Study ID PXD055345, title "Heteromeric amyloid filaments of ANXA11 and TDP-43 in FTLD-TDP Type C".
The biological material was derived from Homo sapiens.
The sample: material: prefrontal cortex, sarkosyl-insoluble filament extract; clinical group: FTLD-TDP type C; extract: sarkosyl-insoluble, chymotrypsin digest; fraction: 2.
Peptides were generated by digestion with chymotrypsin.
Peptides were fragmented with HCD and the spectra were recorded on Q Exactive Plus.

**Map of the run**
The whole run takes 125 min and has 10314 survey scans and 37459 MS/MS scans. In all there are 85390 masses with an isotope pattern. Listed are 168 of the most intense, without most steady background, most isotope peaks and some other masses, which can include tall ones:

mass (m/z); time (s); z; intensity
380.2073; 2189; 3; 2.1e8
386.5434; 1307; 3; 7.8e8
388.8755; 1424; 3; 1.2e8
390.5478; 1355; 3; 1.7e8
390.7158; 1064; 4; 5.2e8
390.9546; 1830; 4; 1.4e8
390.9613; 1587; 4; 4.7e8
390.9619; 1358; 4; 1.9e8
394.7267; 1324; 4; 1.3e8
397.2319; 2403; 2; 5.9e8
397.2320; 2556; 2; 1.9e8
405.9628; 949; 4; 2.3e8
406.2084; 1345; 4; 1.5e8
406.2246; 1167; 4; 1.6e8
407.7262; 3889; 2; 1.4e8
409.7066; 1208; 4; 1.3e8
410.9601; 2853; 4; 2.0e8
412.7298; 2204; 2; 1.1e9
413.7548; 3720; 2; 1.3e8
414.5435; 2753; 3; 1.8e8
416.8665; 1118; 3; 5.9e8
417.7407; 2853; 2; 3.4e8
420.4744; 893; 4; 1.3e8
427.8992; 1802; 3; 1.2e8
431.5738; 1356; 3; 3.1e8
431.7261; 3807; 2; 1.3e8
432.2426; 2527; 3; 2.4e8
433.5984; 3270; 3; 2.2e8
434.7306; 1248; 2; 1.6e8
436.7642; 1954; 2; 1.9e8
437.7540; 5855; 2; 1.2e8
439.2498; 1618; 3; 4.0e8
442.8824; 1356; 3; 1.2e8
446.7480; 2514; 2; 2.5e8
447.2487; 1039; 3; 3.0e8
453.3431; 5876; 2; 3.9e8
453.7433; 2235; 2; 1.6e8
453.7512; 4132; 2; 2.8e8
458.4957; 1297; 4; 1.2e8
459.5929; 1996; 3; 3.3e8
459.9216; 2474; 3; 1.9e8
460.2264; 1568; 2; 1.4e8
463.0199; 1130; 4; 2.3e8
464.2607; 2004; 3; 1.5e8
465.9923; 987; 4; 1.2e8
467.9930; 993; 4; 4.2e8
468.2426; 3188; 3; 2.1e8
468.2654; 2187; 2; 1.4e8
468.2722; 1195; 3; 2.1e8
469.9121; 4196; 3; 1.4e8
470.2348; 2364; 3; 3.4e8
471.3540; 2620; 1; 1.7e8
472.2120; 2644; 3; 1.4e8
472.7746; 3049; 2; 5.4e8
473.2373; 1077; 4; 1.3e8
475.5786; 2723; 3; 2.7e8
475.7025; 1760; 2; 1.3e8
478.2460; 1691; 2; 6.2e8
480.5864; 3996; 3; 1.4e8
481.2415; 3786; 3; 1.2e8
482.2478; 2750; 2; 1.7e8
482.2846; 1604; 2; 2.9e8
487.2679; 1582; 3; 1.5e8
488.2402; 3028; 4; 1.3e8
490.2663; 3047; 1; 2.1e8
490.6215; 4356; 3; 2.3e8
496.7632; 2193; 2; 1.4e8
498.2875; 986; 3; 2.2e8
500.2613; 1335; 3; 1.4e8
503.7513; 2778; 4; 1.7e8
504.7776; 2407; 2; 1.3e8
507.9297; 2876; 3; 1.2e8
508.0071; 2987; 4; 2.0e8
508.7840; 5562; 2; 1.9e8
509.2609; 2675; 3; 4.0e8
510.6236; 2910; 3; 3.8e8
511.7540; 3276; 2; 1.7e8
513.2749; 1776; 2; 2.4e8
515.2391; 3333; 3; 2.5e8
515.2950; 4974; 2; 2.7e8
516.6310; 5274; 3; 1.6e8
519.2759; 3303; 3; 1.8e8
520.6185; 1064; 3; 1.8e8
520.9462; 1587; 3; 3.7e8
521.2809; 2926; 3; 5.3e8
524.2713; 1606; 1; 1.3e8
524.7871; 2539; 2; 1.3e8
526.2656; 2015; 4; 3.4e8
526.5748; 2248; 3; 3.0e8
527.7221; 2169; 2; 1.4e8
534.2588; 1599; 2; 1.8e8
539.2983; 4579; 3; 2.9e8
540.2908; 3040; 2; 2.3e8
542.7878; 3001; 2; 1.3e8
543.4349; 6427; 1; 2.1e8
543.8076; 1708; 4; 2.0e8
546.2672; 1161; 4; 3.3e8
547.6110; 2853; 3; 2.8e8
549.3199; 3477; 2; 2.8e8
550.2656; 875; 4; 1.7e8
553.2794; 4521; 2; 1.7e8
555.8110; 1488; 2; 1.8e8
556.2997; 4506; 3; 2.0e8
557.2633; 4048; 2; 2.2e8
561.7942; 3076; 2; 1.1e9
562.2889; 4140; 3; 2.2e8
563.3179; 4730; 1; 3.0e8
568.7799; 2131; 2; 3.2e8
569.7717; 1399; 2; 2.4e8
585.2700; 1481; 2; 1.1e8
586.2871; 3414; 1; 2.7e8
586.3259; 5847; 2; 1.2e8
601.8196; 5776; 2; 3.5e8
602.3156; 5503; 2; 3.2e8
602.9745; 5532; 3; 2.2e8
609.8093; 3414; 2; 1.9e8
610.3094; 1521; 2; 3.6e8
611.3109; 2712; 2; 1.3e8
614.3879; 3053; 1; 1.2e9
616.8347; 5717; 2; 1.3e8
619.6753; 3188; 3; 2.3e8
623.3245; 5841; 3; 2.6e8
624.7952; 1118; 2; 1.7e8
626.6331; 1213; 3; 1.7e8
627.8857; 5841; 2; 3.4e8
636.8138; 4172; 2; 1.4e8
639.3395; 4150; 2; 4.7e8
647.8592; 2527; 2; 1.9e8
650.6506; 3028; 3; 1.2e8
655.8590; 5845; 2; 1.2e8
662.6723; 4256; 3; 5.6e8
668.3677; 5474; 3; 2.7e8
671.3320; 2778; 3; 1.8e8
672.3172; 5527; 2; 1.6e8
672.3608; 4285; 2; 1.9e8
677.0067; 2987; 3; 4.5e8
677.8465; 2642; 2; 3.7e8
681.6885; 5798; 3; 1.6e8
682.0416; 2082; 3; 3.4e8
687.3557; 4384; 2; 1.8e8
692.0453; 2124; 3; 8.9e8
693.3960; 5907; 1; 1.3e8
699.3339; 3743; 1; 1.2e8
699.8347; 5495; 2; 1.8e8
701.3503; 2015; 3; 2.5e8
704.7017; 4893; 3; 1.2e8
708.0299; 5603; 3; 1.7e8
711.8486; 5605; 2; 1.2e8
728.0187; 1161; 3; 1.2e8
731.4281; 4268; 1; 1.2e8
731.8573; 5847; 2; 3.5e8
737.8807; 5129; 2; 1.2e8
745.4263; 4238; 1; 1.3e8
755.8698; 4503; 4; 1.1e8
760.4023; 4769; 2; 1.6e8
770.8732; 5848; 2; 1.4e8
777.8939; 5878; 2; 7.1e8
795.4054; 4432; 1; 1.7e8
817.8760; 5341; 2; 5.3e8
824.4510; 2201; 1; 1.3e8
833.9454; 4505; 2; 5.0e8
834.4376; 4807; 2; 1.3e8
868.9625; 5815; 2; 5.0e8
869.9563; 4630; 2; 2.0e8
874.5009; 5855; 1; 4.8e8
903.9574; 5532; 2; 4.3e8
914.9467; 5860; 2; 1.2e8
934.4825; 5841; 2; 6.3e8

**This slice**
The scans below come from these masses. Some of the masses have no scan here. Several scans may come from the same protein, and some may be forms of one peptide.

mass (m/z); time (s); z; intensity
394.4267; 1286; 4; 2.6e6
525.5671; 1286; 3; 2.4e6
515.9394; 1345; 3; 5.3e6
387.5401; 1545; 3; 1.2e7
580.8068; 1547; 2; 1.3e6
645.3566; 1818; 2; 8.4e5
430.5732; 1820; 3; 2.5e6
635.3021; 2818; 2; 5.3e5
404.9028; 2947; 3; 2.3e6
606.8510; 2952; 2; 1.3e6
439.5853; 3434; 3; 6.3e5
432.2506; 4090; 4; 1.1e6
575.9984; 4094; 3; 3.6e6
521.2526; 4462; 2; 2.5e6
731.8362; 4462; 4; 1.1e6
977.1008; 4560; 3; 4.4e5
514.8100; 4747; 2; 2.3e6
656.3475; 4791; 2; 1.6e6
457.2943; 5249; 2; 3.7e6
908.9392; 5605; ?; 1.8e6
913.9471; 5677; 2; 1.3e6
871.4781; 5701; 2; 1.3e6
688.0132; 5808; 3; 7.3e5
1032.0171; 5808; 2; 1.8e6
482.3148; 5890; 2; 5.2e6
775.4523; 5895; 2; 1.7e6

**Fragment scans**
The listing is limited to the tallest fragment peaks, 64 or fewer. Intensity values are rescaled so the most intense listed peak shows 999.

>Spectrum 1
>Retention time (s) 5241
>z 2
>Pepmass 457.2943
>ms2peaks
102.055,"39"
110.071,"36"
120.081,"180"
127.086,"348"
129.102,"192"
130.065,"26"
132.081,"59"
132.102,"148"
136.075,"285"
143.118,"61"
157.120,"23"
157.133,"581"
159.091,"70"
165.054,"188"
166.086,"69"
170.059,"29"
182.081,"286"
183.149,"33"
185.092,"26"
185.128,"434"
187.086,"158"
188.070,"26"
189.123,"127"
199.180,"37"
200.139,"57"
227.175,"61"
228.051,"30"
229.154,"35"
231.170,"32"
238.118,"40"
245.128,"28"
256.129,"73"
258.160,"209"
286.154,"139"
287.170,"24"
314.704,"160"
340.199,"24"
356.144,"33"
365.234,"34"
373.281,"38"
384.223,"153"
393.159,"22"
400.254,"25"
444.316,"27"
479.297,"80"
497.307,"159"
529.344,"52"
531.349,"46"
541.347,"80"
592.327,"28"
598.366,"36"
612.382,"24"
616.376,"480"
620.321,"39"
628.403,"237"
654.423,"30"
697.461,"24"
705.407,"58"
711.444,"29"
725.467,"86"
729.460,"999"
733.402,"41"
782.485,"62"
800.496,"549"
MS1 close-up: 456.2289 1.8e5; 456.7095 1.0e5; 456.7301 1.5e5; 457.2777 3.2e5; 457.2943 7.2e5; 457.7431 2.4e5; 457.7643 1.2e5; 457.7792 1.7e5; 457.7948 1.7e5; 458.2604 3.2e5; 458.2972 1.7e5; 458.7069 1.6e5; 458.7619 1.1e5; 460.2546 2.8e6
Fragment matches: y1 at 132.10 | y2 at 189.12 | y5 at 529.34 | y6 at 616.38 | y7 at 729.46 | y7 2+ at 365.23 | y8 at 800.50 | b2 at 185.13 | b5 at 541.35 | b6 at 654.42 | b7 at 725.47 | b8 at 782.49 | y6-H2O at 598.37 | y7-H2O at 711.44 | a2 at 157.13
Call: LALSRIAGL (confidence 99%)

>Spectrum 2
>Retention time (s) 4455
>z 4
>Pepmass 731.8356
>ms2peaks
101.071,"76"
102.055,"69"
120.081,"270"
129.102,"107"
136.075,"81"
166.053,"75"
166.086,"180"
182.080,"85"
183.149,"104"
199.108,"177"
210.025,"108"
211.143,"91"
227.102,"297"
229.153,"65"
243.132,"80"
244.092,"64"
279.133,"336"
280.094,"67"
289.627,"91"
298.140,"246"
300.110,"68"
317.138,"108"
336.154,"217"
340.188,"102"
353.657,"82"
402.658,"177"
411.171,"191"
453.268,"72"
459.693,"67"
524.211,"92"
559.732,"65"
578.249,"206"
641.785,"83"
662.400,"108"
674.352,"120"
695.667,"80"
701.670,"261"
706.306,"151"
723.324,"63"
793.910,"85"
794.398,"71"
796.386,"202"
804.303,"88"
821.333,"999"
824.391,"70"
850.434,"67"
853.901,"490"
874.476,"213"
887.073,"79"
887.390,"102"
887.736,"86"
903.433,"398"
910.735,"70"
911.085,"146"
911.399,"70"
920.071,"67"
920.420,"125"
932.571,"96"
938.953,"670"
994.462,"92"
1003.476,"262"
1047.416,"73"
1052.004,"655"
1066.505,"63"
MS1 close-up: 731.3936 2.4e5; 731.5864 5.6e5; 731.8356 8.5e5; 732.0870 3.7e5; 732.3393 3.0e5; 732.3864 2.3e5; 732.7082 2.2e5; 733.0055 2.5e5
Fragment matches: y1 at 166.09 | y5 at 662.40 | y7 at 874.48 | y11 2+ at 674.35 | y13 2+ at 796.39 | y14 2+ at 853.90 | y15 2+ at 903.43 | y16 2+ at 938.95 | y17 2+ at 1003.48 | y18 2+ at 1052.00 | y18 3+ at 701.67 | b2 at 317.14 | b4 at 578.25 | b4 2+ at 289.63 | b5 at 706.31 | b5 2+ at 353.66 | b6 at 821.33 | b6 2+ at 411.17 | b7 2+ at 459.69 | b9 2+ at 559.73 | y17-H2O 2+ at 994.46 | b2-NH3 at 300.11 | b6-NH3 at 804.30 | b6-NH3 2+ at 402.66 | int. PE-CO at 199.11 | int. PE at 227.10 | int. QD at 244.09 | int. PEA at 298.14 | imm(Q) at 101.07 | imm(E) at 102.06 | imm(F) at 120.08
Call: C(+57.02)RFNQDPEAVDEDRSTEPDRLQVF selected as M+1 (confidence 99%)

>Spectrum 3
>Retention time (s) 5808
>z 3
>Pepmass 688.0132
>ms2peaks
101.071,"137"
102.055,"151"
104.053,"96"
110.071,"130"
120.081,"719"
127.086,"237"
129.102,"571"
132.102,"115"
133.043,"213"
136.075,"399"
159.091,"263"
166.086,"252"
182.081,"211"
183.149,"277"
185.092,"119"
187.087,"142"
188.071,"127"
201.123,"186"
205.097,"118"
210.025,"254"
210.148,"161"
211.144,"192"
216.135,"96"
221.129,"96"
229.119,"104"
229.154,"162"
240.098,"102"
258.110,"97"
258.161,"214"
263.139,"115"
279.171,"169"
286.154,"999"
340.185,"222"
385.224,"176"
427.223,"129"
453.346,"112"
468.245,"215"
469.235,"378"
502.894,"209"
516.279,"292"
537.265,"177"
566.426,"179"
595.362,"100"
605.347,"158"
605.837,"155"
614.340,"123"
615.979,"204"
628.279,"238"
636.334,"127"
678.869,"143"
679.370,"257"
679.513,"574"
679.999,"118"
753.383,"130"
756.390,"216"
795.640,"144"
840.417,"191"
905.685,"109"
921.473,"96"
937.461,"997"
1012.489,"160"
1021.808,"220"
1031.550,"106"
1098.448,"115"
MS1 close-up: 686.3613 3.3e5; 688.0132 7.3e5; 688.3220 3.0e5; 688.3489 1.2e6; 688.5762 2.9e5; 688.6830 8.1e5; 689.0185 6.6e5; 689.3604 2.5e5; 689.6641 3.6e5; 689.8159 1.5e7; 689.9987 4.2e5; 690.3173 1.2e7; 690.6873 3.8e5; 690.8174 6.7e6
Fragment matches: y1 at 182.08 | y6 at 753.38 | y7 at 840.42 | y8 at 937.46 | y8 2+ at 469.24 | b2 at 286.15 | b3 at 385.22 | b5 at 595.36 | b8 at 1012.49 | a2 at 258.16 | int. PIE at 340.19 | int. PIEQ at 468.25 | int. PIEQC(+57.02) at 628.28 | imm(Q) at 101.07 | imm(E) at 102.06 | imm(C(cam)) at 133.04 | imm(Y) at 136.08 | imm(W) at 159.09
Call: VWVPIEQC(+57.02)LPSLENSKY (confidence 99%)

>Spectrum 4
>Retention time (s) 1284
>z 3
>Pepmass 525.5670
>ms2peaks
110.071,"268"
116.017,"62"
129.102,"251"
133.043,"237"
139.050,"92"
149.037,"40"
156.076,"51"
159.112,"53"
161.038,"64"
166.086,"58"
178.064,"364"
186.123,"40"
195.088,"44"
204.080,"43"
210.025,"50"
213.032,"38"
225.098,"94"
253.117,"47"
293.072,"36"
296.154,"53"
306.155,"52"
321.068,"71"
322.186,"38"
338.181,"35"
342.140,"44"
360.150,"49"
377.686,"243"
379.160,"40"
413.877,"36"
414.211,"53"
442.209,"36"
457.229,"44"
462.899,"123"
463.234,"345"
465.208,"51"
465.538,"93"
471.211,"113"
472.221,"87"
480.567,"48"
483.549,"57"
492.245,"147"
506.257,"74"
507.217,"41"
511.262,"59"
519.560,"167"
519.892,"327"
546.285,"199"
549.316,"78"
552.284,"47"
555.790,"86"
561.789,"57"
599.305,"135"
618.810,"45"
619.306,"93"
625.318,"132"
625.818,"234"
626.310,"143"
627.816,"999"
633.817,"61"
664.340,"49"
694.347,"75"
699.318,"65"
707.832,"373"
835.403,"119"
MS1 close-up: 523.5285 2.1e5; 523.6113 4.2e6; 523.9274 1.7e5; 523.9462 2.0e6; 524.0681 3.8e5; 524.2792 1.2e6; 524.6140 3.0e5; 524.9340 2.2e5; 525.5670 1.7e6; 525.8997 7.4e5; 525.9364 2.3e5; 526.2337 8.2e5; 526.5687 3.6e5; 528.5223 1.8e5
Fragment matches: y2 at 338.18 | y5 2+ at 377.69 | y6 2+ at 442.21 | y7 2+ at 506.26 | y8 2+ at 555.79 | y9 2+ at 599.31 | y10 2+ at 627.82 | y11 2+ at 707.83 | y11 3+ at 472.22 | b2 at 321.07 | y10-H2O 2+ at 618.81 | y10-NH3 2+ at 619.31 | y11-NH3 2+ at 699.32 | a1 at 133.04 | a2 at 293.07 | prec-H2O 3+ at 519.56 | prec-NH3 3+ at 519.89
Call: C(+57.02)C(+57.02)GSVKEMRERY (confidence 99%)

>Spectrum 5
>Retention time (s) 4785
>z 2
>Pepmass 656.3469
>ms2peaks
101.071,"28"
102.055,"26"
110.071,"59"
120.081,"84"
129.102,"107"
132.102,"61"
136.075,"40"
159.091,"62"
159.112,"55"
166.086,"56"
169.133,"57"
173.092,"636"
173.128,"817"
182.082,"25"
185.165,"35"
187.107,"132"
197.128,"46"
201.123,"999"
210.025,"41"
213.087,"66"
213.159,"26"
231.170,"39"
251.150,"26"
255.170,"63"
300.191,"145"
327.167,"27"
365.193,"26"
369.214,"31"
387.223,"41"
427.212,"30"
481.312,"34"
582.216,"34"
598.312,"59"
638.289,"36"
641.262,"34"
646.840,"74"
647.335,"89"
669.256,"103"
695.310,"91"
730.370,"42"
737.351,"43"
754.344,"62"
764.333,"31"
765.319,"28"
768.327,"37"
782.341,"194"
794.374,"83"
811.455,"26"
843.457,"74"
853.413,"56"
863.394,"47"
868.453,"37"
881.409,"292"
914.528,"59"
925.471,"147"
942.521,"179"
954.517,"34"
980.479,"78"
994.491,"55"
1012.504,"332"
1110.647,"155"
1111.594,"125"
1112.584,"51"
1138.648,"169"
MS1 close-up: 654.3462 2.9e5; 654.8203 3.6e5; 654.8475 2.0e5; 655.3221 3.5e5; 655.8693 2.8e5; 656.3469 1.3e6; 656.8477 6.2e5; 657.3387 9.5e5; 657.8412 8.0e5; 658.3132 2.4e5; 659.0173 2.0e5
Fragment matches: y1 at 132.10 | y2 at 231.17 | y4 at 481.31 | y8 at 868.45 | y9 at 925.47 | y10 at 1012.50 | b2 at 201.12 | b3 at 300.19 | b4 at 387.22 | y2-H2O at 213.16 | y10-H2O at 994.49 | b4-H2O at 369.21 | a2 at 173.13 | int. VS-CO at 159.11 | int. VS at 187.11 | int. HL at 251.15 | int. NHL at 365.19 | imm(H) at 110.07
Call: SLVSGGTDNHLVL (confidence 99%)

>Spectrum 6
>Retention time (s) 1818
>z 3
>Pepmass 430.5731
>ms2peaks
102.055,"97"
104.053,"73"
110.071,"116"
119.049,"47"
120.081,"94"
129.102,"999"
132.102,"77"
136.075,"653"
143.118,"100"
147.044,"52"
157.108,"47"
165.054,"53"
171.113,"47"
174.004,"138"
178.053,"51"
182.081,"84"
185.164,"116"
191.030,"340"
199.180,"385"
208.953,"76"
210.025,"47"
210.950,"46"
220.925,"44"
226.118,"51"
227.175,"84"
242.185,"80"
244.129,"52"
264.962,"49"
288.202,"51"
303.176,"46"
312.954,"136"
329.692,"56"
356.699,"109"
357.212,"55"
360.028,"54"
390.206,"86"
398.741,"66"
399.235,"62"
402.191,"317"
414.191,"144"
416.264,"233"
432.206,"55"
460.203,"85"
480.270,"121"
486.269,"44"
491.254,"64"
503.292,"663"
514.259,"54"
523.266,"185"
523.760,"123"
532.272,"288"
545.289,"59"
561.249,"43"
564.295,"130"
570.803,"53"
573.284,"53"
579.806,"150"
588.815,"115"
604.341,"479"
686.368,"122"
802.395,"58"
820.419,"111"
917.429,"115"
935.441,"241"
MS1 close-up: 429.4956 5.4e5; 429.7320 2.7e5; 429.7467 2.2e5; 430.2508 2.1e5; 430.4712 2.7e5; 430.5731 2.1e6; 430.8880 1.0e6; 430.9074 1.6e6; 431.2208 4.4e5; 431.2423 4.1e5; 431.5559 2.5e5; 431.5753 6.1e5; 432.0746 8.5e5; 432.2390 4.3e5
Fragment matches: y1 at 132.10 | y2 at 288.20 | y3 at 416.26 | y4 at 503.29 | y5 at 604.34 | y7 at 820.42 | y8 at 935.44 | y9 2+ at 532.27 | y10 2+ at 588.82 | b2 at 227.18 | b6 at 686.37 | b10 2+ at 579.81 | y3-NH3 at 399.24 | y4-NH3 at 486.27 | y8-H2O at 917.43 | y9-H2O 2+ at 523.27 | y9-NH3 2+ at 523.76 | b10-H2O 2+ at 570.80 | a2 at 199.18 | int. LK at 242.19 | int. KD at 244.13 | int. LKD at 357.21 | int. KDSE at 460.20 | imm(E) at 102.06
Call: LLKDSETSQRL (confidence 99%)

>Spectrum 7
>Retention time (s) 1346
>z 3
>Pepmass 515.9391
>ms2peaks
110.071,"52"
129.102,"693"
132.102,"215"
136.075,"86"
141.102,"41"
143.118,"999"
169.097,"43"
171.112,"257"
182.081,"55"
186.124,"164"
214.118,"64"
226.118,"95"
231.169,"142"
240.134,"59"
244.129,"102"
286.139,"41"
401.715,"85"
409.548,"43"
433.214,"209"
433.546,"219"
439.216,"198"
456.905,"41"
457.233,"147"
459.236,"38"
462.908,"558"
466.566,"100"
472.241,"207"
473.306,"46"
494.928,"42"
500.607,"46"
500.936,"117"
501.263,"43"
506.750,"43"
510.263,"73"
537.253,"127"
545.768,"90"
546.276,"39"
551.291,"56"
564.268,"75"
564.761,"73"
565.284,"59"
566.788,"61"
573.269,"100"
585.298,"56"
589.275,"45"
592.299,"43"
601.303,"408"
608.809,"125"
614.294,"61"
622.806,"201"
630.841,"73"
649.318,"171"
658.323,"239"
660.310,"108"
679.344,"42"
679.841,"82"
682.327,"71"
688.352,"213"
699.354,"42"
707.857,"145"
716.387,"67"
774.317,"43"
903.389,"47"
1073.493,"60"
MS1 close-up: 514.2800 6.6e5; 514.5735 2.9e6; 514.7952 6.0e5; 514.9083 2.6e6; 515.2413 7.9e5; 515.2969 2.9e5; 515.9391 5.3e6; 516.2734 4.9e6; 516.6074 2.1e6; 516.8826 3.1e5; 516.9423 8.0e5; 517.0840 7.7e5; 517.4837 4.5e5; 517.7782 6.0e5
Fragment matches: y1 at 132.10 | y2 at 231.17 | y4 at 473.31 | y7 at 716.39 | y11 2+ at 566.79 | y12 2+ at 630.84 | y13 2+ at 688.35 | y13 3+ at 459.24 | b2 at 171.11 | b3 at 286.14 | b11 at 1073.49 | b11 2+ at 537.25 | b12 2+ at 601.30 | b13 2+ at 658.32 | b14 2+ at 707.86 | y13-H2O 2+ at 679.34 | y13-NH3 2+ at 679.84 | b12-H2O 2+ at 592.30 | b13-H2O 2+ at 649.32 | a2 at 143.12 | prec-NH3 3+ at 510.26 | int. KG at 186.12 | int. NV at 214.12 | int. DK at 244.13
Call: GLDKKGC(+57.02)AGGEKNVL (confidence 99%)

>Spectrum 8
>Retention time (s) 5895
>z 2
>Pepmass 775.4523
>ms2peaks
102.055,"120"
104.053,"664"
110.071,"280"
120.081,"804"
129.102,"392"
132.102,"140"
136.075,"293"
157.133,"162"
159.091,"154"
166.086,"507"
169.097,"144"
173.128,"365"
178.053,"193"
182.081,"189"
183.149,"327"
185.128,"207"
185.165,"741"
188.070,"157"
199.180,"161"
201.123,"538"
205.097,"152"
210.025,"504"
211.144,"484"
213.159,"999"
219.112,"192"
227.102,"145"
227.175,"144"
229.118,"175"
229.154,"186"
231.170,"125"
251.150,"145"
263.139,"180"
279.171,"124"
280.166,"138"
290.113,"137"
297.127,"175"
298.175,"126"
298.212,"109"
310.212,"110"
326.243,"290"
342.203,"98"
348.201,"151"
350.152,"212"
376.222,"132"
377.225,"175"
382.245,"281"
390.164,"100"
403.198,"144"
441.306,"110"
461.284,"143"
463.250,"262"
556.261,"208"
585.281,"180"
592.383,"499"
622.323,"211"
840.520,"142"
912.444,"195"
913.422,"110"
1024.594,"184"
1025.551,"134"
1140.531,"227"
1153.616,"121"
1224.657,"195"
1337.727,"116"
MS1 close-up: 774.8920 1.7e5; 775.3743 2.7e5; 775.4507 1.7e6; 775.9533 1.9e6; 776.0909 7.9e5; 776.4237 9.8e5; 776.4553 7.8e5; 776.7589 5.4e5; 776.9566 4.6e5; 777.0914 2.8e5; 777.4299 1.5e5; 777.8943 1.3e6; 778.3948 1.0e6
Fragment matches: y1 at 132.10 | y3 at 382.25 | y5 at 592.38 | y9 at 1024.59 | y10 at 1153.62 | y11 at 1224.66 | y12 at 1337.73 | b2 at 213.16 | b3 at 326.24 | y2-H2O at 227.18 | a2 at 185.17 | int. ILA at 298.21 | int. PIH at 348.20 | int. LPIH at 461.28 | imm(E) at 102.06 | imm(H) at 110.07 | imm(F) at 120.08
Call: VILAEN(+0.98)GFLPIHLL (confidence 90%)

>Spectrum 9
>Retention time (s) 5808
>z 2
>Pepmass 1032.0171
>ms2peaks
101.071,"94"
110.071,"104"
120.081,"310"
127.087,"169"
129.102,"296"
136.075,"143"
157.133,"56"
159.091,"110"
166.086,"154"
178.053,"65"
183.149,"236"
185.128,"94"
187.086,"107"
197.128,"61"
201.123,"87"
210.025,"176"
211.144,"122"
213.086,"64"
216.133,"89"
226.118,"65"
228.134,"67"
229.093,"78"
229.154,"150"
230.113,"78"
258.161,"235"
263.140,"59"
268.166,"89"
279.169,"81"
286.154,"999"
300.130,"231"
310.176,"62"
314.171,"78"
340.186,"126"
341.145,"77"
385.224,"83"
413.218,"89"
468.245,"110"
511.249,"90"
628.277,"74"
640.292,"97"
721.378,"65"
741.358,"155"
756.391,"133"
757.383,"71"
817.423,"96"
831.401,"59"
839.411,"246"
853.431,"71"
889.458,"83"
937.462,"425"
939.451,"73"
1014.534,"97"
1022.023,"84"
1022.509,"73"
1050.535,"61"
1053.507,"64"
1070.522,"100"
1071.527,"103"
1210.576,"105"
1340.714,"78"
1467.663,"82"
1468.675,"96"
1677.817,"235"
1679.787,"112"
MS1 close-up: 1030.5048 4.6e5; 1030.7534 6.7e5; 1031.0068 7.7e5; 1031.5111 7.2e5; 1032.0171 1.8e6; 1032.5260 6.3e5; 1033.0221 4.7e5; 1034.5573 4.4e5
Fragment matches: y2 at 310.18 | y4 at 511.25 | y5 at 640.29 | y8 at 937.46 | y9 at 1050.54 | y10 at 1210.58 | y12 at 1467.66 | y14 at 1677.82 | y14 2+ at 839.41 | b2 at 286.15 | b3 at 385.22 | a2 at 258.16 | prec-H2O 2+ at 1022.51 | int. PIE at 340.19 | int. PIEQ at 468.25 | int. PIEQC(+57.02) at 628.28 | int. PIEQC(+57.02)L at 741.36 | imm(Q) at 101.07 | imm(Y) at 136.08 | imm(W) at 159.09 | y12 isotope at 1468.68
Call: VWVPIEQC(+57.02)LPSLENSKY selected as M+1 (confidence 99%)

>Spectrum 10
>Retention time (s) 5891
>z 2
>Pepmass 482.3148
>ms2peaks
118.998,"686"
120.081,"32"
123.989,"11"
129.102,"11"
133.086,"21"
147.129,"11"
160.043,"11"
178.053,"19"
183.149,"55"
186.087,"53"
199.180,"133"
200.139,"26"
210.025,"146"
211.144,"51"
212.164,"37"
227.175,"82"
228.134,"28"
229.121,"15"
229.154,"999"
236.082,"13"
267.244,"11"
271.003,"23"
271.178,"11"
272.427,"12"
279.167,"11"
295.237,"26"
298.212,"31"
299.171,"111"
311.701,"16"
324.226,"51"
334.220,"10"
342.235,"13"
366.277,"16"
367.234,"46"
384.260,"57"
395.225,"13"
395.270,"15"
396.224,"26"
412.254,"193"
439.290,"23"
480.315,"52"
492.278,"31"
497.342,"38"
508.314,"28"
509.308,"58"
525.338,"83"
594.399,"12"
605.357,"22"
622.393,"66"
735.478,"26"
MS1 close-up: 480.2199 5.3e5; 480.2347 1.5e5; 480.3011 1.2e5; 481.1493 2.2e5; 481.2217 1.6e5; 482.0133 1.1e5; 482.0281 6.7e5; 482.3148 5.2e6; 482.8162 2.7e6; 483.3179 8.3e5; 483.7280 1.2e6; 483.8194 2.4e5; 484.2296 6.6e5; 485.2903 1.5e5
Fragment matches: y2 at 229.15 | y3 at 342.24 | y4 at 439.29 | b2 at 227.18 | b3 at 298.21 | b4 at 412.25 | b5 at 525.34 | b6 at 622.39 | b7 at 735.48 | y2-H2O at 211.14 | y3-H2O at 324.23 | b4-NH3 at 395.23 | b5-NH3 at 508.31 | a2 at 199.18 | a4 at 384.26 | a5 at 497.34 | a6 at 594.40 | int. AN at 186.09 | int. NI-CO at 200.14 | int. NI at 228.13 | int. IAN at 299.17 | int. ANIP at 396.22
Call: IIANIPLPL (confidence 99%)

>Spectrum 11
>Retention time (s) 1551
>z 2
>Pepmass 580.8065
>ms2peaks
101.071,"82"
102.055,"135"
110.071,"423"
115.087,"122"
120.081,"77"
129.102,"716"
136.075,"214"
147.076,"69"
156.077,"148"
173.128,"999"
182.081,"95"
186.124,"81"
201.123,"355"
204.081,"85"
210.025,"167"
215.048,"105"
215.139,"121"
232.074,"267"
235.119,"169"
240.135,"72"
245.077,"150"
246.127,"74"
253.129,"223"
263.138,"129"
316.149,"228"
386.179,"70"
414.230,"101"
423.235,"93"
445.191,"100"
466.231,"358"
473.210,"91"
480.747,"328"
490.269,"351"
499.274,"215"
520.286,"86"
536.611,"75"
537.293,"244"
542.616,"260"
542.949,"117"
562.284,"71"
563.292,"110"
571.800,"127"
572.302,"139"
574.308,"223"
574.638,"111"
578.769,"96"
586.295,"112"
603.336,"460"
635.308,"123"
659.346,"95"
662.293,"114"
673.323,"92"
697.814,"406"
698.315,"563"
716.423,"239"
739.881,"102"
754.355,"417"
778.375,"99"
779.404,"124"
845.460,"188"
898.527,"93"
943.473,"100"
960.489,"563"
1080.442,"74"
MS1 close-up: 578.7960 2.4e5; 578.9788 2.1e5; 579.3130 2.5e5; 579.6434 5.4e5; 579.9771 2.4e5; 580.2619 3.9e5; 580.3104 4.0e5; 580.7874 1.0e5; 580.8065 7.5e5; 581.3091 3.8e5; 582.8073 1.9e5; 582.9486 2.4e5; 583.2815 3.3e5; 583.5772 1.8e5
Fragment matches: y1 at 182.08 | y4 at 603.34 | y5 at 716.42 | y6 at 845.46 | y6 2+ at 423.24 | y7 at 960.49 | y7 2+ at 480.75 | y8 2+ at 537.29 | b2 at 201.12 | b3 at 316.15 | b4 at 445.19 | b8 2+ at 490.27 | y6-H2O 2+ at 414.23 | a2 at 173.13 | prec-H2O 2+ at 571.80 | int. DE at 245.08 | imm(E) at 102.06 | imm(H) at 110.07 | imm(Y) at 136.08 | prec-H2O 2+ isotope at 572.30
Call: SLDELHRKY (confidence 99%)

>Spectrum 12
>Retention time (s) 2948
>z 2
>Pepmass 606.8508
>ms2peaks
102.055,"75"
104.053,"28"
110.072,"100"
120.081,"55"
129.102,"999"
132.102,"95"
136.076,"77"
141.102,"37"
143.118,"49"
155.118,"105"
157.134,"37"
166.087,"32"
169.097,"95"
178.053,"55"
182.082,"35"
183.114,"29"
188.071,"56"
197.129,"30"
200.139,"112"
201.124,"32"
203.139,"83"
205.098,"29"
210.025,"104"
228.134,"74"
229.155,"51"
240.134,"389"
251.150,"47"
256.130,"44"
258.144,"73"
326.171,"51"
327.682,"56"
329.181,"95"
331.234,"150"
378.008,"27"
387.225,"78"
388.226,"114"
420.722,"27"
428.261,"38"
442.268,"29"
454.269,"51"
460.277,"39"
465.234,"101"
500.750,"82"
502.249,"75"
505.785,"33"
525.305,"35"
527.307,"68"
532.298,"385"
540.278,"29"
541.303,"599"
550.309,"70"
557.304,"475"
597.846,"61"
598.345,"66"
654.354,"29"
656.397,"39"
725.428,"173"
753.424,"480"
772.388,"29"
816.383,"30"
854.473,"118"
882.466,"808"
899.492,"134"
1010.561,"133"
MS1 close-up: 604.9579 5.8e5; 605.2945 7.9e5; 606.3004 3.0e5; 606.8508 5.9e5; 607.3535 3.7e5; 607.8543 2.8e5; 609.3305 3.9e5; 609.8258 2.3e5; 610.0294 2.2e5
Fragment matches: y1 at 132.10 | y2 at 203.14 | y3 at 331.23 | y4 at 460.28 | y6 at 656.40 | b4 at 428.26 | b5 at 557.30 | b6 at 654.35 | b6 2+ at 327.68 | b7 at 753.42 | b8 at 882.47 | b9 at 1010.56 | b9 2+ at 505.79 | b10 2+ at 541.30 | y4-H2O at 442.27 | b5-NH3 at 540.28 | b10-H2O 2+ at 532.30 | a7 at 725.43 | a8 at 854.47 | prec-H2O 2+ at 597.85 | int. PV at 197.13 | int. KA at 200.14 | int. EK-H2O at 240.13 | int. EK at 258.14 | int. EPV at 326.17 | int. EKA at 329.18 | int. PVEK at 454.27 | int. PVEKA at 525.31 | imm(E) at 102.06 | prec-H2O 2+ isotope at 598.35
Call: RGTLEPVEKAL (confidence 99%)

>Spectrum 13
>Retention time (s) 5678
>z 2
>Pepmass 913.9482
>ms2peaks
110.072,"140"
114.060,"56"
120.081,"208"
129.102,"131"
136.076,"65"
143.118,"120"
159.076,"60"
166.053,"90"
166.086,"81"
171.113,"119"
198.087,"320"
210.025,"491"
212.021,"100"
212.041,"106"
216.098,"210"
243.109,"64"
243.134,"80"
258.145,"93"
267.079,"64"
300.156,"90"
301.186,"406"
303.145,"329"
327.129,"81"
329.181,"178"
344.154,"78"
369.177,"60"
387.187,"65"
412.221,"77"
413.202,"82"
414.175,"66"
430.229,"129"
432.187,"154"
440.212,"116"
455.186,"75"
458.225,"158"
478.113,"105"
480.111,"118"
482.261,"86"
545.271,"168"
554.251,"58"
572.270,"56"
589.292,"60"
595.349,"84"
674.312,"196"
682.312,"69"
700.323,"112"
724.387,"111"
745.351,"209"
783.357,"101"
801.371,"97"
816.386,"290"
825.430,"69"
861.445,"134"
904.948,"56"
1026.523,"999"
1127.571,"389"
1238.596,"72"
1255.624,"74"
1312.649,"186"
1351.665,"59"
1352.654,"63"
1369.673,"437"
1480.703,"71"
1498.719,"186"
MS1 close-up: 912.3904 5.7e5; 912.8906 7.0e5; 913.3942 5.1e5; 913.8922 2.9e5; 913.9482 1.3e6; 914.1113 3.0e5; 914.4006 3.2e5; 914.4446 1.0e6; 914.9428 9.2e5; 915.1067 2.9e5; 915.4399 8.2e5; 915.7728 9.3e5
Fragment matches: y1 at 166.09 | y2 at 303.15 | y3 at 432.19 | y4 at 545.27 | y5 at 674.31 | y6 at 745.35 | y7 at 816.39 | y9 at 1026.52 | y10 at 1127.57 | y11 at 1255.62 | y12 at 1312.65 | y13 at 1369.67 | y14 at 1498.72 | b2 at 159.08 | b3 at 216.10 | b4 at 329.18 | b5 at 458.23 | b7 at 572.27 | b8 at 700.32 | b9 at 801.37 | y3-H2O at 414.18 | y11-NH3 at 1238.60 | y13-H2O at 1351.67 | y13-NH3 at 1352.65 | y14-H2O at 1480.70 | b3-H2O at 198.09 | b5-H2O at 440.21 | b7-H2O at 554.25 | b8-H2O at 682.31 | b9-H2O at 783.36 | a4 at 301.19 | a5 at 430.23 | prec-H2O 2+ at 904.95 | int. GL-CO at 143.12 | int. GL at 171.11 | int. GGQ at 243.11 | int. LE at 243.13 | int. SGL at 258.15 | int. GLE at 300.16 | int. GGQT at 344.15 | int. SGLE at 387.19 | int. PIAAE at 482.26 | imm(H) at 110.07 | imm(F) at 120.08
Call: ASGLEGGQTPIAAEIEHF (confidence 99%)

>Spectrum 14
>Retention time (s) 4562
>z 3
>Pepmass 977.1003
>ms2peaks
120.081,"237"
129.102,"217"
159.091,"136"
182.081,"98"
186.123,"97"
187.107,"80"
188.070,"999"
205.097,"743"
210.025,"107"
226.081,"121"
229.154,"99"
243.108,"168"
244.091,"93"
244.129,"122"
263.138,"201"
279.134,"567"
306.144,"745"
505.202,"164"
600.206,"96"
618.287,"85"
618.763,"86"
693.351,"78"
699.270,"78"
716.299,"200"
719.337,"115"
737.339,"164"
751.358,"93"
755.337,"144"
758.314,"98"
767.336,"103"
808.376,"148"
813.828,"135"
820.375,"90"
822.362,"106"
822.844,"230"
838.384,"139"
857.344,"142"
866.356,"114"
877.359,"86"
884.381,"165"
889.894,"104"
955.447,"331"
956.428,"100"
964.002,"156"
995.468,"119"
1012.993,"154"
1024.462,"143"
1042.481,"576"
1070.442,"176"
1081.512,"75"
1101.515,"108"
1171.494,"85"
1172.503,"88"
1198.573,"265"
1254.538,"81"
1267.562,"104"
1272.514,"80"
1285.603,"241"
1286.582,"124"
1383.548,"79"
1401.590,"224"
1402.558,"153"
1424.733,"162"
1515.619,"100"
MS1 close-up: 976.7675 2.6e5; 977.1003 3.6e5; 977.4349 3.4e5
Fragment matches: y1 at 205.10 | y2 at 306.14 | y6 at 693.35 | y7 at 808.38 | y8 at 955.45 | y9 at 1042.48 | y11 at 1198.57 | y12 at 1285.60 | b4 at 505.20 | b5 at 618.29 | b6 at 755.34 | b7 at 884.38 | b9 at 1070.44 | b10 at 1171.49 | b12 at 1401.59 | b13 at 1515.62 | b13 2+ at 758.31 | b14 2+ at 822.36 | y9-H2O at 1024.46 | y15-NH3 2+ at 820.38 | b6-H2O at 737.34 | b11-H2O at 1254.54 | b14-NH3 2+ at 813.83 | b15-NH3 2+ at 857.34 | b23-H2O 2+ at 1267.56 | int. VS at 187.11 | int. EN-H2O at 226.08 | int. NQ at 243.11 | int. EN at 244.09 | int. DK at 244.13 | imm(F) at 120.08 | imm(W) at 159.09 | b10 isotope at 1172.50
Call: FDNQIHEADTTENQSGVSFDKTSATW selected as M+1 (confidence 80%) or FDNQIHEADTTENQ(+0.98)SGVSFDKTSATW (confidence 15%)
Either deamidation, or the instrument picked a heavier isotope.

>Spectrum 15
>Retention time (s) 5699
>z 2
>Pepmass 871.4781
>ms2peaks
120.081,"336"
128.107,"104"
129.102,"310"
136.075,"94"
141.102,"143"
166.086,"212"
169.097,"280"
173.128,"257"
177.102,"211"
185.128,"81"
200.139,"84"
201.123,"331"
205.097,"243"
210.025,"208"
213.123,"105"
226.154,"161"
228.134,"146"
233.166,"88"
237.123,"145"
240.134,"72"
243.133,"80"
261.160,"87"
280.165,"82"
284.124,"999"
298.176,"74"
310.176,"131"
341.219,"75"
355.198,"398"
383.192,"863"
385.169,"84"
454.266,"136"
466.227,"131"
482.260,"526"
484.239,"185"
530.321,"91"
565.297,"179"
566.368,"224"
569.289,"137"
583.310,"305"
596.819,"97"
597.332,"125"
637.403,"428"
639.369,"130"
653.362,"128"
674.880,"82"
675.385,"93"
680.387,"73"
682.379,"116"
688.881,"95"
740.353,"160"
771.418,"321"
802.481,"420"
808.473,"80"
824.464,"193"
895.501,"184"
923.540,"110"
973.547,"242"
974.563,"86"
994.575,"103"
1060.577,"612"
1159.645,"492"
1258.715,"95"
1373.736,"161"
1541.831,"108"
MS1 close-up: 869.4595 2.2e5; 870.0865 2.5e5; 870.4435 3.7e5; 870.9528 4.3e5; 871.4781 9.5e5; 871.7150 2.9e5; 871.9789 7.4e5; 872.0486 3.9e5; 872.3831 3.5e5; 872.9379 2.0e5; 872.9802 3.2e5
Fragment matches: y1 at 166.09 | y2 at 237.12 | y7 at 802.48 | y9 at 973.55 | y10 at 1060.58 | y11 at 1159.65 | y12 at 1258.72 | y13 at 1373.74 | y15 at 1541.83 | y15 2+ at 771.42 | b2 at 201.12 | b3 at 298.18 | b5 at 484.24 | b6 at 583.31 | b7 at 682.38 | b3-H2O at 280.17 | b5-H2O at 466.23 | b6-H2O at 565.30 | a2 at 173.13 | int. PAD at 284.12 | int. LNL at 341.22 | int. PADV at 383.19 | int. TPAD at 385.17 | int. PADVV at 482.26 | int. PKLNL at 566.37 | int. PADVVS at 569.29 | int. PKLNLA at 637.40 | imm(F) at 120.08
Call: VTPADVVSGNPKLNLAF (confidence 99%)

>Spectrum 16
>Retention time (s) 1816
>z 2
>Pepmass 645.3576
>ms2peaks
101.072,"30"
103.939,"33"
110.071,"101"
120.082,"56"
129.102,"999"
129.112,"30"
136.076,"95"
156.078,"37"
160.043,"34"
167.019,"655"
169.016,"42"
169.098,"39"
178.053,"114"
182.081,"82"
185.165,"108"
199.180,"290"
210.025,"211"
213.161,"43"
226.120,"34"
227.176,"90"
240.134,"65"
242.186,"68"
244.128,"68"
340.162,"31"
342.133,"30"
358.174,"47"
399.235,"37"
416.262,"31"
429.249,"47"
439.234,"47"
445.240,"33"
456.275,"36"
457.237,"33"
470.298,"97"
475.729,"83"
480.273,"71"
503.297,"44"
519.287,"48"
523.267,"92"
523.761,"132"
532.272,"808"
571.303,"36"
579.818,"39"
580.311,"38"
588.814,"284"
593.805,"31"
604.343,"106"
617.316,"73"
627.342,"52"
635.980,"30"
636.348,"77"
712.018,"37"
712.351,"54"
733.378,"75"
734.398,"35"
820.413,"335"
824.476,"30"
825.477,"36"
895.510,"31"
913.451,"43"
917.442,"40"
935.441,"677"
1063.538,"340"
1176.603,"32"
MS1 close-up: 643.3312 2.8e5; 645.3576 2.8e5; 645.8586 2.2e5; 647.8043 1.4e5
Same neutral mass as scan 6, at another charge and at about the same time. Shared peaks include scan 6's b10 2+, y3, y4, y5, y7, y8, y9 2+ and y10 2+.
Fragment matches: y3 at 416.26 | y4 at 503.30 | y5 at 604.34 | y6 at 733.38 | y7 at 820.41 | y8 at 935.44 | y9 at 1063.54 | y9 2+ at 532.27 | y10 2+ at 588.81 | b2 at 227.18 | b4 at 470.30 | b10 2+ at 579.82 | y3-NH3 at 399.24 | y8-H2O at 917.44 | y9-H2O 2+ at 523.27 | y9-NH3 2+ at 523.76 | y10-NH3 2+ at 580.31 | b10-NH3 2+ at 571.30 | a2 at 199.18 | prec-H2O 2+ at 636.35 | int. LK at 242.19 | int. KD at 244.13 | imm(Q) at 101.07 | imm(R) at 129.11
Call: LLKDSETSQRL (confidence 99%)

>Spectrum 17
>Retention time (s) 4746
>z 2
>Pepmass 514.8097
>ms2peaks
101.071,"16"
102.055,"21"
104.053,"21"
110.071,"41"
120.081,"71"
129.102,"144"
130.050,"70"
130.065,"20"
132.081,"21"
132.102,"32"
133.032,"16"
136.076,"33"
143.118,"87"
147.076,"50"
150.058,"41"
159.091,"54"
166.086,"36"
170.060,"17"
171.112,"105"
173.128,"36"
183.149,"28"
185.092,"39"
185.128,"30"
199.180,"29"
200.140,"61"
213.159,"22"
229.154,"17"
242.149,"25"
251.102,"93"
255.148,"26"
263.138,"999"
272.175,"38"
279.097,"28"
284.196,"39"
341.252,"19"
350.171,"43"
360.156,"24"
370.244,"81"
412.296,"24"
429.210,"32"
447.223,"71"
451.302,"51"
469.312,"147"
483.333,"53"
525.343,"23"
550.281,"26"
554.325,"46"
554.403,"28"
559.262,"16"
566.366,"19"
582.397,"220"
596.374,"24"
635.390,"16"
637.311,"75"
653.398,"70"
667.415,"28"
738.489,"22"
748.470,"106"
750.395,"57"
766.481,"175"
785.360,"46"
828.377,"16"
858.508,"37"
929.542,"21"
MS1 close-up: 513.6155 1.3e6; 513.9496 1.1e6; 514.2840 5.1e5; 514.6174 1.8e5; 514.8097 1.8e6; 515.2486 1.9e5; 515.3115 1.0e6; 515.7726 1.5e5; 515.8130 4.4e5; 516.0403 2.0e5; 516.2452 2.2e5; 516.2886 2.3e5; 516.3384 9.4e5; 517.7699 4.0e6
Fragment matches: y1 at 166.09 | y2 at 263.14 | y3 at 350.17 | y4 at 447.22 | y8 at 858.51 | y9 at 929.54 | b2 at 171.11 | b3 at 242.15 | b4 at 370.24 | b5 at 469.31 | b6 at 582.40 | b8 at 766.48 | y4-H2O at 429.21 | b5-H2O at 451.30 | b8-H2O at 748.47 | a2 at 143.12 | a6 at 554.40 | a8 at 738.49 | int. PS at 185.09 | int. AK at 200.14 | int. VI at 213.16 | int. KVI at 341.25 | imm(F) at 120.08
Call: VAAKVIPSPF (confidence 99%)

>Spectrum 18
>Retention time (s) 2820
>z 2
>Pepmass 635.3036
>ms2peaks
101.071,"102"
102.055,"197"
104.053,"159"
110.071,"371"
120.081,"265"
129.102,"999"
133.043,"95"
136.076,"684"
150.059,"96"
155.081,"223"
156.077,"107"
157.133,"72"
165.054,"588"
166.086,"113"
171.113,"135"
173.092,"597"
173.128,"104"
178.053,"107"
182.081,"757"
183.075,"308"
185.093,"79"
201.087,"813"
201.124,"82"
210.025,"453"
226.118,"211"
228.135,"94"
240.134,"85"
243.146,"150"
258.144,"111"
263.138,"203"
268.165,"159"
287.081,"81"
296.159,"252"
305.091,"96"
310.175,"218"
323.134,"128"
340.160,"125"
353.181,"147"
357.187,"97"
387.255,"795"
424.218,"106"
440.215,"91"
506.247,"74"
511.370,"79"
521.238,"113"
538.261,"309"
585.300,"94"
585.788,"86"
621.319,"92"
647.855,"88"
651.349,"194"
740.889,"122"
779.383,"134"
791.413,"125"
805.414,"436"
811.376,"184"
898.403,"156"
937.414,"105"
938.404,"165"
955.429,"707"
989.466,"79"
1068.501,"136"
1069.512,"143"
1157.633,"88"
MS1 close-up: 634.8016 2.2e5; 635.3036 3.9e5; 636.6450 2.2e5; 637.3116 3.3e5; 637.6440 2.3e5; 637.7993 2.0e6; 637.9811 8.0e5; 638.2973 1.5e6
Fragment matches: y1 at 182.08 | y2 at 310.18 | y3 at 424.22 | y4 at 538.26 | y5 at 651.35 | y6 at 811.38 | y7 at 898.40 | y8 at 955.43 | b2 at 201.09 | y4-NH3 at 521.24 | y8-H2O at 937.41 | y8-NH3 at 938.40 | b2-H2O at 183.08 | b3-H2O at 296.16 | b4-H2O at 353.18 | b5-H2O at 440.22 | b10-H2O at 1069.51 | a1 at 102.06 | a2 at 173.09 | int. LG at 171.11 | int. LN at 228.14 | int. LGS-H2O at 240.13 | int. NK at 243.15 | int. LGS at 258.14 | int. GSC(+57.02)-H2O at 287.08 | int. GSC(+57.02) at 305.09 | int. NNK at 357.19 | imm(C(cam)) at 133.04 | imm(Y) at 136.08
Call: EALGSC(+57.02)LNNKY selected as M+1 (confidence 99%)

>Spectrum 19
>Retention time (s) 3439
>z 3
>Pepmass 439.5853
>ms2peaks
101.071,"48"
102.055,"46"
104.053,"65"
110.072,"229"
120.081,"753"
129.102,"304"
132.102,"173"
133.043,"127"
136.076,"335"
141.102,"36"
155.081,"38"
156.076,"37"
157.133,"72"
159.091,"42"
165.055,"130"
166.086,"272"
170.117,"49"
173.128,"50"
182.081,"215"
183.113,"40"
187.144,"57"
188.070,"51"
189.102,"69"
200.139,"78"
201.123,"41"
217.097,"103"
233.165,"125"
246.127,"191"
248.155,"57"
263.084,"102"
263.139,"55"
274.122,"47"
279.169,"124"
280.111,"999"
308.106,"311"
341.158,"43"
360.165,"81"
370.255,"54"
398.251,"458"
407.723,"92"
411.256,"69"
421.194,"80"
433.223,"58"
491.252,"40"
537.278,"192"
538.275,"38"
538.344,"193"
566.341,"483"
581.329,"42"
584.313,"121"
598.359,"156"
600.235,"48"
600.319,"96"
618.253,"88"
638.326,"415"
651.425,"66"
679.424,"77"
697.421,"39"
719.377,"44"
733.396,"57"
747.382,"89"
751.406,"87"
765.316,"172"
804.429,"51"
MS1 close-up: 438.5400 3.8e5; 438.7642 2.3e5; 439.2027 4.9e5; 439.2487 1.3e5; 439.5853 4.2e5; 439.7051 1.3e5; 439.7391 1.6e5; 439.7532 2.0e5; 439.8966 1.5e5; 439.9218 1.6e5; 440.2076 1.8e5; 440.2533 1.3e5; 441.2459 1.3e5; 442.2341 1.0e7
Fragment matches: y1 at 166.09 | y4 at 537.28 | y5 at 638.33 | y6 at 751.41 | b4 at 398.25 | b5 2+ at 248.16 | b6 at 566.34 | b7 at 679.42 | y3-NH3 at 433.22 | y6-H2O at 733.40 | y7-H2O at 804.43 | a4 at 370.26 | a6 at 538.34 | a7 at 651.43 | imm(Q) at 101.07 | imm(F) at 120.08
Call: RLGAPALTSRQF (confidence 99%)

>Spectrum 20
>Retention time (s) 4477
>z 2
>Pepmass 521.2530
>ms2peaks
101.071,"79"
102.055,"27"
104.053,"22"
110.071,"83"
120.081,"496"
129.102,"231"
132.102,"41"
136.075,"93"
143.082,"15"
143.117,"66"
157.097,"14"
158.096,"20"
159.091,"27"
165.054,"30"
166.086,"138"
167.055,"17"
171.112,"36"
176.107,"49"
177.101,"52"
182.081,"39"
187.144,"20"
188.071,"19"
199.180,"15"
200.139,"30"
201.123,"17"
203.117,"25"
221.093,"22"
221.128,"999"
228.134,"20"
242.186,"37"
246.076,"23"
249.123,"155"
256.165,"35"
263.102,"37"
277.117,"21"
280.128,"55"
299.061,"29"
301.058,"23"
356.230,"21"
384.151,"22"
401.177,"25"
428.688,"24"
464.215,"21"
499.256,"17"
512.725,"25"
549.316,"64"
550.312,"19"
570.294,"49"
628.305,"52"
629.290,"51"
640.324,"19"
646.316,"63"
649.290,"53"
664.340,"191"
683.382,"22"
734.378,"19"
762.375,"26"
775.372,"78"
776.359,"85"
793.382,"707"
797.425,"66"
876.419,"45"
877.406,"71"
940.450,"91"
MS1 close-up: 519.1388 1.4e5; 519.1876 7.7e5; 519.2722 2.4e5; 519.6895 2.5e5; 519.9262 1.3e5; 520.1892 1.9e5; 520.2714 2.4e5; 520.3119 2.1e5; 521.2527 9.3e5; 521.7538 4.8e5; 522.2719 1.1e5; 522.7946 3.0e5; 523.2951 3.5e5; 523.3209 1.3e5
Fragment matches: y1 at 166.09 | y2 at 280.13 | y4 at 549.32 | y5 at 664.34 | y6 at 793.38 | y7 at 940.45 | b2 at 249.12 | b5 at 649.29 | b6 at 762.38 | b7 at 876.42 | y2-NH3 at 263.10 | y6-H2O at 775.37 | y6-NH3 at 776.36 | a2 at 221.13 | a6 at 734.38 | int. IN-CO at 200.14 | int. IN at 228.13 | int. FE at 277.12 | int. EDR at 401.18 | imm(E) at 102.06 | imm(F) at 120.08
Call: TFEDRINF (confidence 99%)

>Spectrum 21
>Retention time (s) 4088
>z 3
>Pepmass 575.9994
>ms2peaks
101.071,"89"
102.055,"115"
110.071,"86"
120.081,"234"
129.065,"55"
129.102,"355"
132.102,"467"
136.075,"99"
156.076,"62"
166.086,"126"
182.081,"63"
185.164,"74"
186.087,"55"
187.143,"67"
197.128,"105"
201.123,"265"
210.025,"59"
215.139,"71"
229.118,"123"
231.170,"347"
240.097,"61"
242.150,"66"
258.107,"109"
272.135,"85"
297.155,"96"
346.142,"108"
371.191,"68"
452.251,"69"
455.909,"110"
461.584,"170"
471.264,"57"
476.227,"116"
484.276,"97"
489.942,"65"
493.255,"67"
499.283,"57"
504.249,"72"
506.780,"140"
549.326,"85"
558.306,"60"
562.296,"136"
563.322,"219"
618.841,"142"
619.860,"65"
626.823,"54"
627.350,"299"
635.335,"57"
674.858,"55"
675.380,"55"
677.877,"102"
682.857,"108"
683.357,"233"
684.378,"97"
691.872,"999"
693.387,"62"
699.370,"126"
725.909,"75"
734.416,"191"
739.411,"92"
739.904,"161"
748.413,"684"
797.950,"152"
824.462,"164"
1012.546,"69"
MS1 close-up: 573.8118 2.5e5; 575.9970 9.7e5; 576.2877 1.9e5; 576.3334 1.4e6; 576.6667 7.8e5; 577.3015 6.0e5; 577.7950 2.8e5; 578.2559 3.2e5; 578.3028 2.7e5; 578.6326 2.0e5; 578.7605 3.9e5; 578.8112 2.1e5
Fragment matches: y1 at 132.10 | y2 at 231.17 | b2 at 272.14 | b4 at 471.26 | b6 at 699.37 | b9 at 1012.55 | b9 2+ at 506.78 | b10 2+ at 563.32 | b11 2+ at 627.35 | b12 2+ at 691.87 | b13 2+ at 748.41 | b14 2+ at 797.95 | b11-NH3 2+ at 618.84 | b12-NH3 2+ at 683.36 | b13-H2O 2+ at 739.41 | b13-NH3 2+ at 739.90 | int. GQ at 186.09 | int. LD-CO at 201.12 | int. LD at 229.12 | int. QE-H2O at 240.10 | int. QI at 242.15 | int. QE at 258.11 | int. IQE at 371.19 | int. IQEI at 484.28 | imm(Q) at 101.07 | imm(E) at 102.06
Call: RDAKLDKGQIQEIVL (confidence 99%)

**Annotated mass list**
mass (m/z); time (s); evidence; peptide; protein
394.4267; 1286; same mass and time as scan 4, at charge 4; C(+57.02)C(+57.02)GSVKEMRERY; ATP1A1
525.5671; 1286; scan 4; C(+57.02)C(+57.02)GSVKEMRERY; ATP1A1
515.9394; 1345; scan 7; GLDKKGC(+57.02)AGGEKNVL; HSPA2
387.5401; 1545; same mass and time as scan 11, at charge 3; SLDELHRKY; ATP1A1
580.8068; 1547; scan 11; SLDELHRKY; ATP1A1
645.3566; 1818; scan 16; LLKDSETSQRL; SHMT2
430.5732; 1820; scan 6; LLKDSETSQRL; SHMT2
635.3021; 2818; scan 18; EALGSC(+57.02)LNNKY selected as M+1; SHMT2 (or a close relative)
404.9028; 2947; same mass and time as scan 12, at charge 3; RGTLEPVEKAL; HSPA2 (or a close relative)
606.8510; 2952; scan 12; RGTLEPVEKAL; HSPA2 (or a close relative)
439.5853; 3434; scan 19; RLGAPALTSRQF; SHMT2
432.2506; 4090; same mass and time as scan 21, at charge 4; RDAKLDKGQIQEIVL; HSPA2
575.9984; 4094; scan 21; RDAKLDKGQIQEIVL; HSPA2
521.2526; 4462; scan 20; TFEDRINF; SHMT2
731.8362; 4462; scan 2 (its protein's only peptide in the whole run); C(+57.02)RFNQDPEAVDEDRSTEPDRLQVF selected as M+1; ATE1 (rests on one peptide)
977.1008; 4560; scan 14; FDNQIHEADTTENQSGVSFDKTSATW selected as M+1 (uncertain); ATP1A1
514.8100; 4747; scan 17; VAAKVIPSPF; SHMT2
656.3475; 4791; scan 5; SLVSGGTDNHLVL; SHMT2
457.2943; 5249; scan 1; LALSRIAGL; ATP1A1
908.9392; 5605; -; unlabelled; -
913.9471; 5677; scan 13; ASGLEGGQTPIAAEIEHF; ATP1A1
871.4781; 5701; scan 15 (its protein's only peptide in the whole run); VTPADVVSGNPKLNLAF; PLS3 (or a close relative) (rests on one peptide)
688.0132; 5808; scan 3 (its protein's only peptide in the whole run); VWVPIEQC(+57.02)LPSLENSKY; ATE1 (rests on one peptide)
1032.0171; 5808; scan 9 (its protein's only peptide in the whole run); VWVPIEQC(+57.02)LPSLENSKY selected as M+1; ATE1 (rests on one peptide)
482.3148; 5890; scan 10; IIANIPLPL; ATP1A1 (or a close relative)
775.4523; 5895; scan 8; VILAEN(+0.98)GFLPIHLL; ATP1A1

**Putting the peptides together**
- Scans 1, 4, 8, 10, 11, 13 and 14: 7 peptides of Sodium/potassium-transporting ATPase subunit alpha-1 (ATP1A1, P05023). These scans cover residues 47-55, 274-291, 393-427, 463-474, 794-802 and 871-884 of its 1023 residues. 1 of the peptides could also come from a close relative.
- Scans 2, 3 and 9: 2 peptides of Arginyl-tRNA--protein transferase 1 (ATE1, O95260). These scans cover residues 434-474 of its 518 residues.
- Scans 5, 6, 16, 17, 18, 19 and 20: 6 peptides of Serine hydroxymethyltransferase, mitochondrial (SHMT2, P34897). These scans cover residues 86-96, 259-268, 310-317, 371-383, 425-436 and 472-482 of its 504 residues. 1 of the peptides could also come from a close relative.
- Scans 7, 12 and 21: 3 peptides of Heat shock-related 70 kDa protein 2 (HSPA2, P54652). These scans cover residues 185-199 and 314-339 of its 639 residues. 1 of the peptides could also come from a close relative.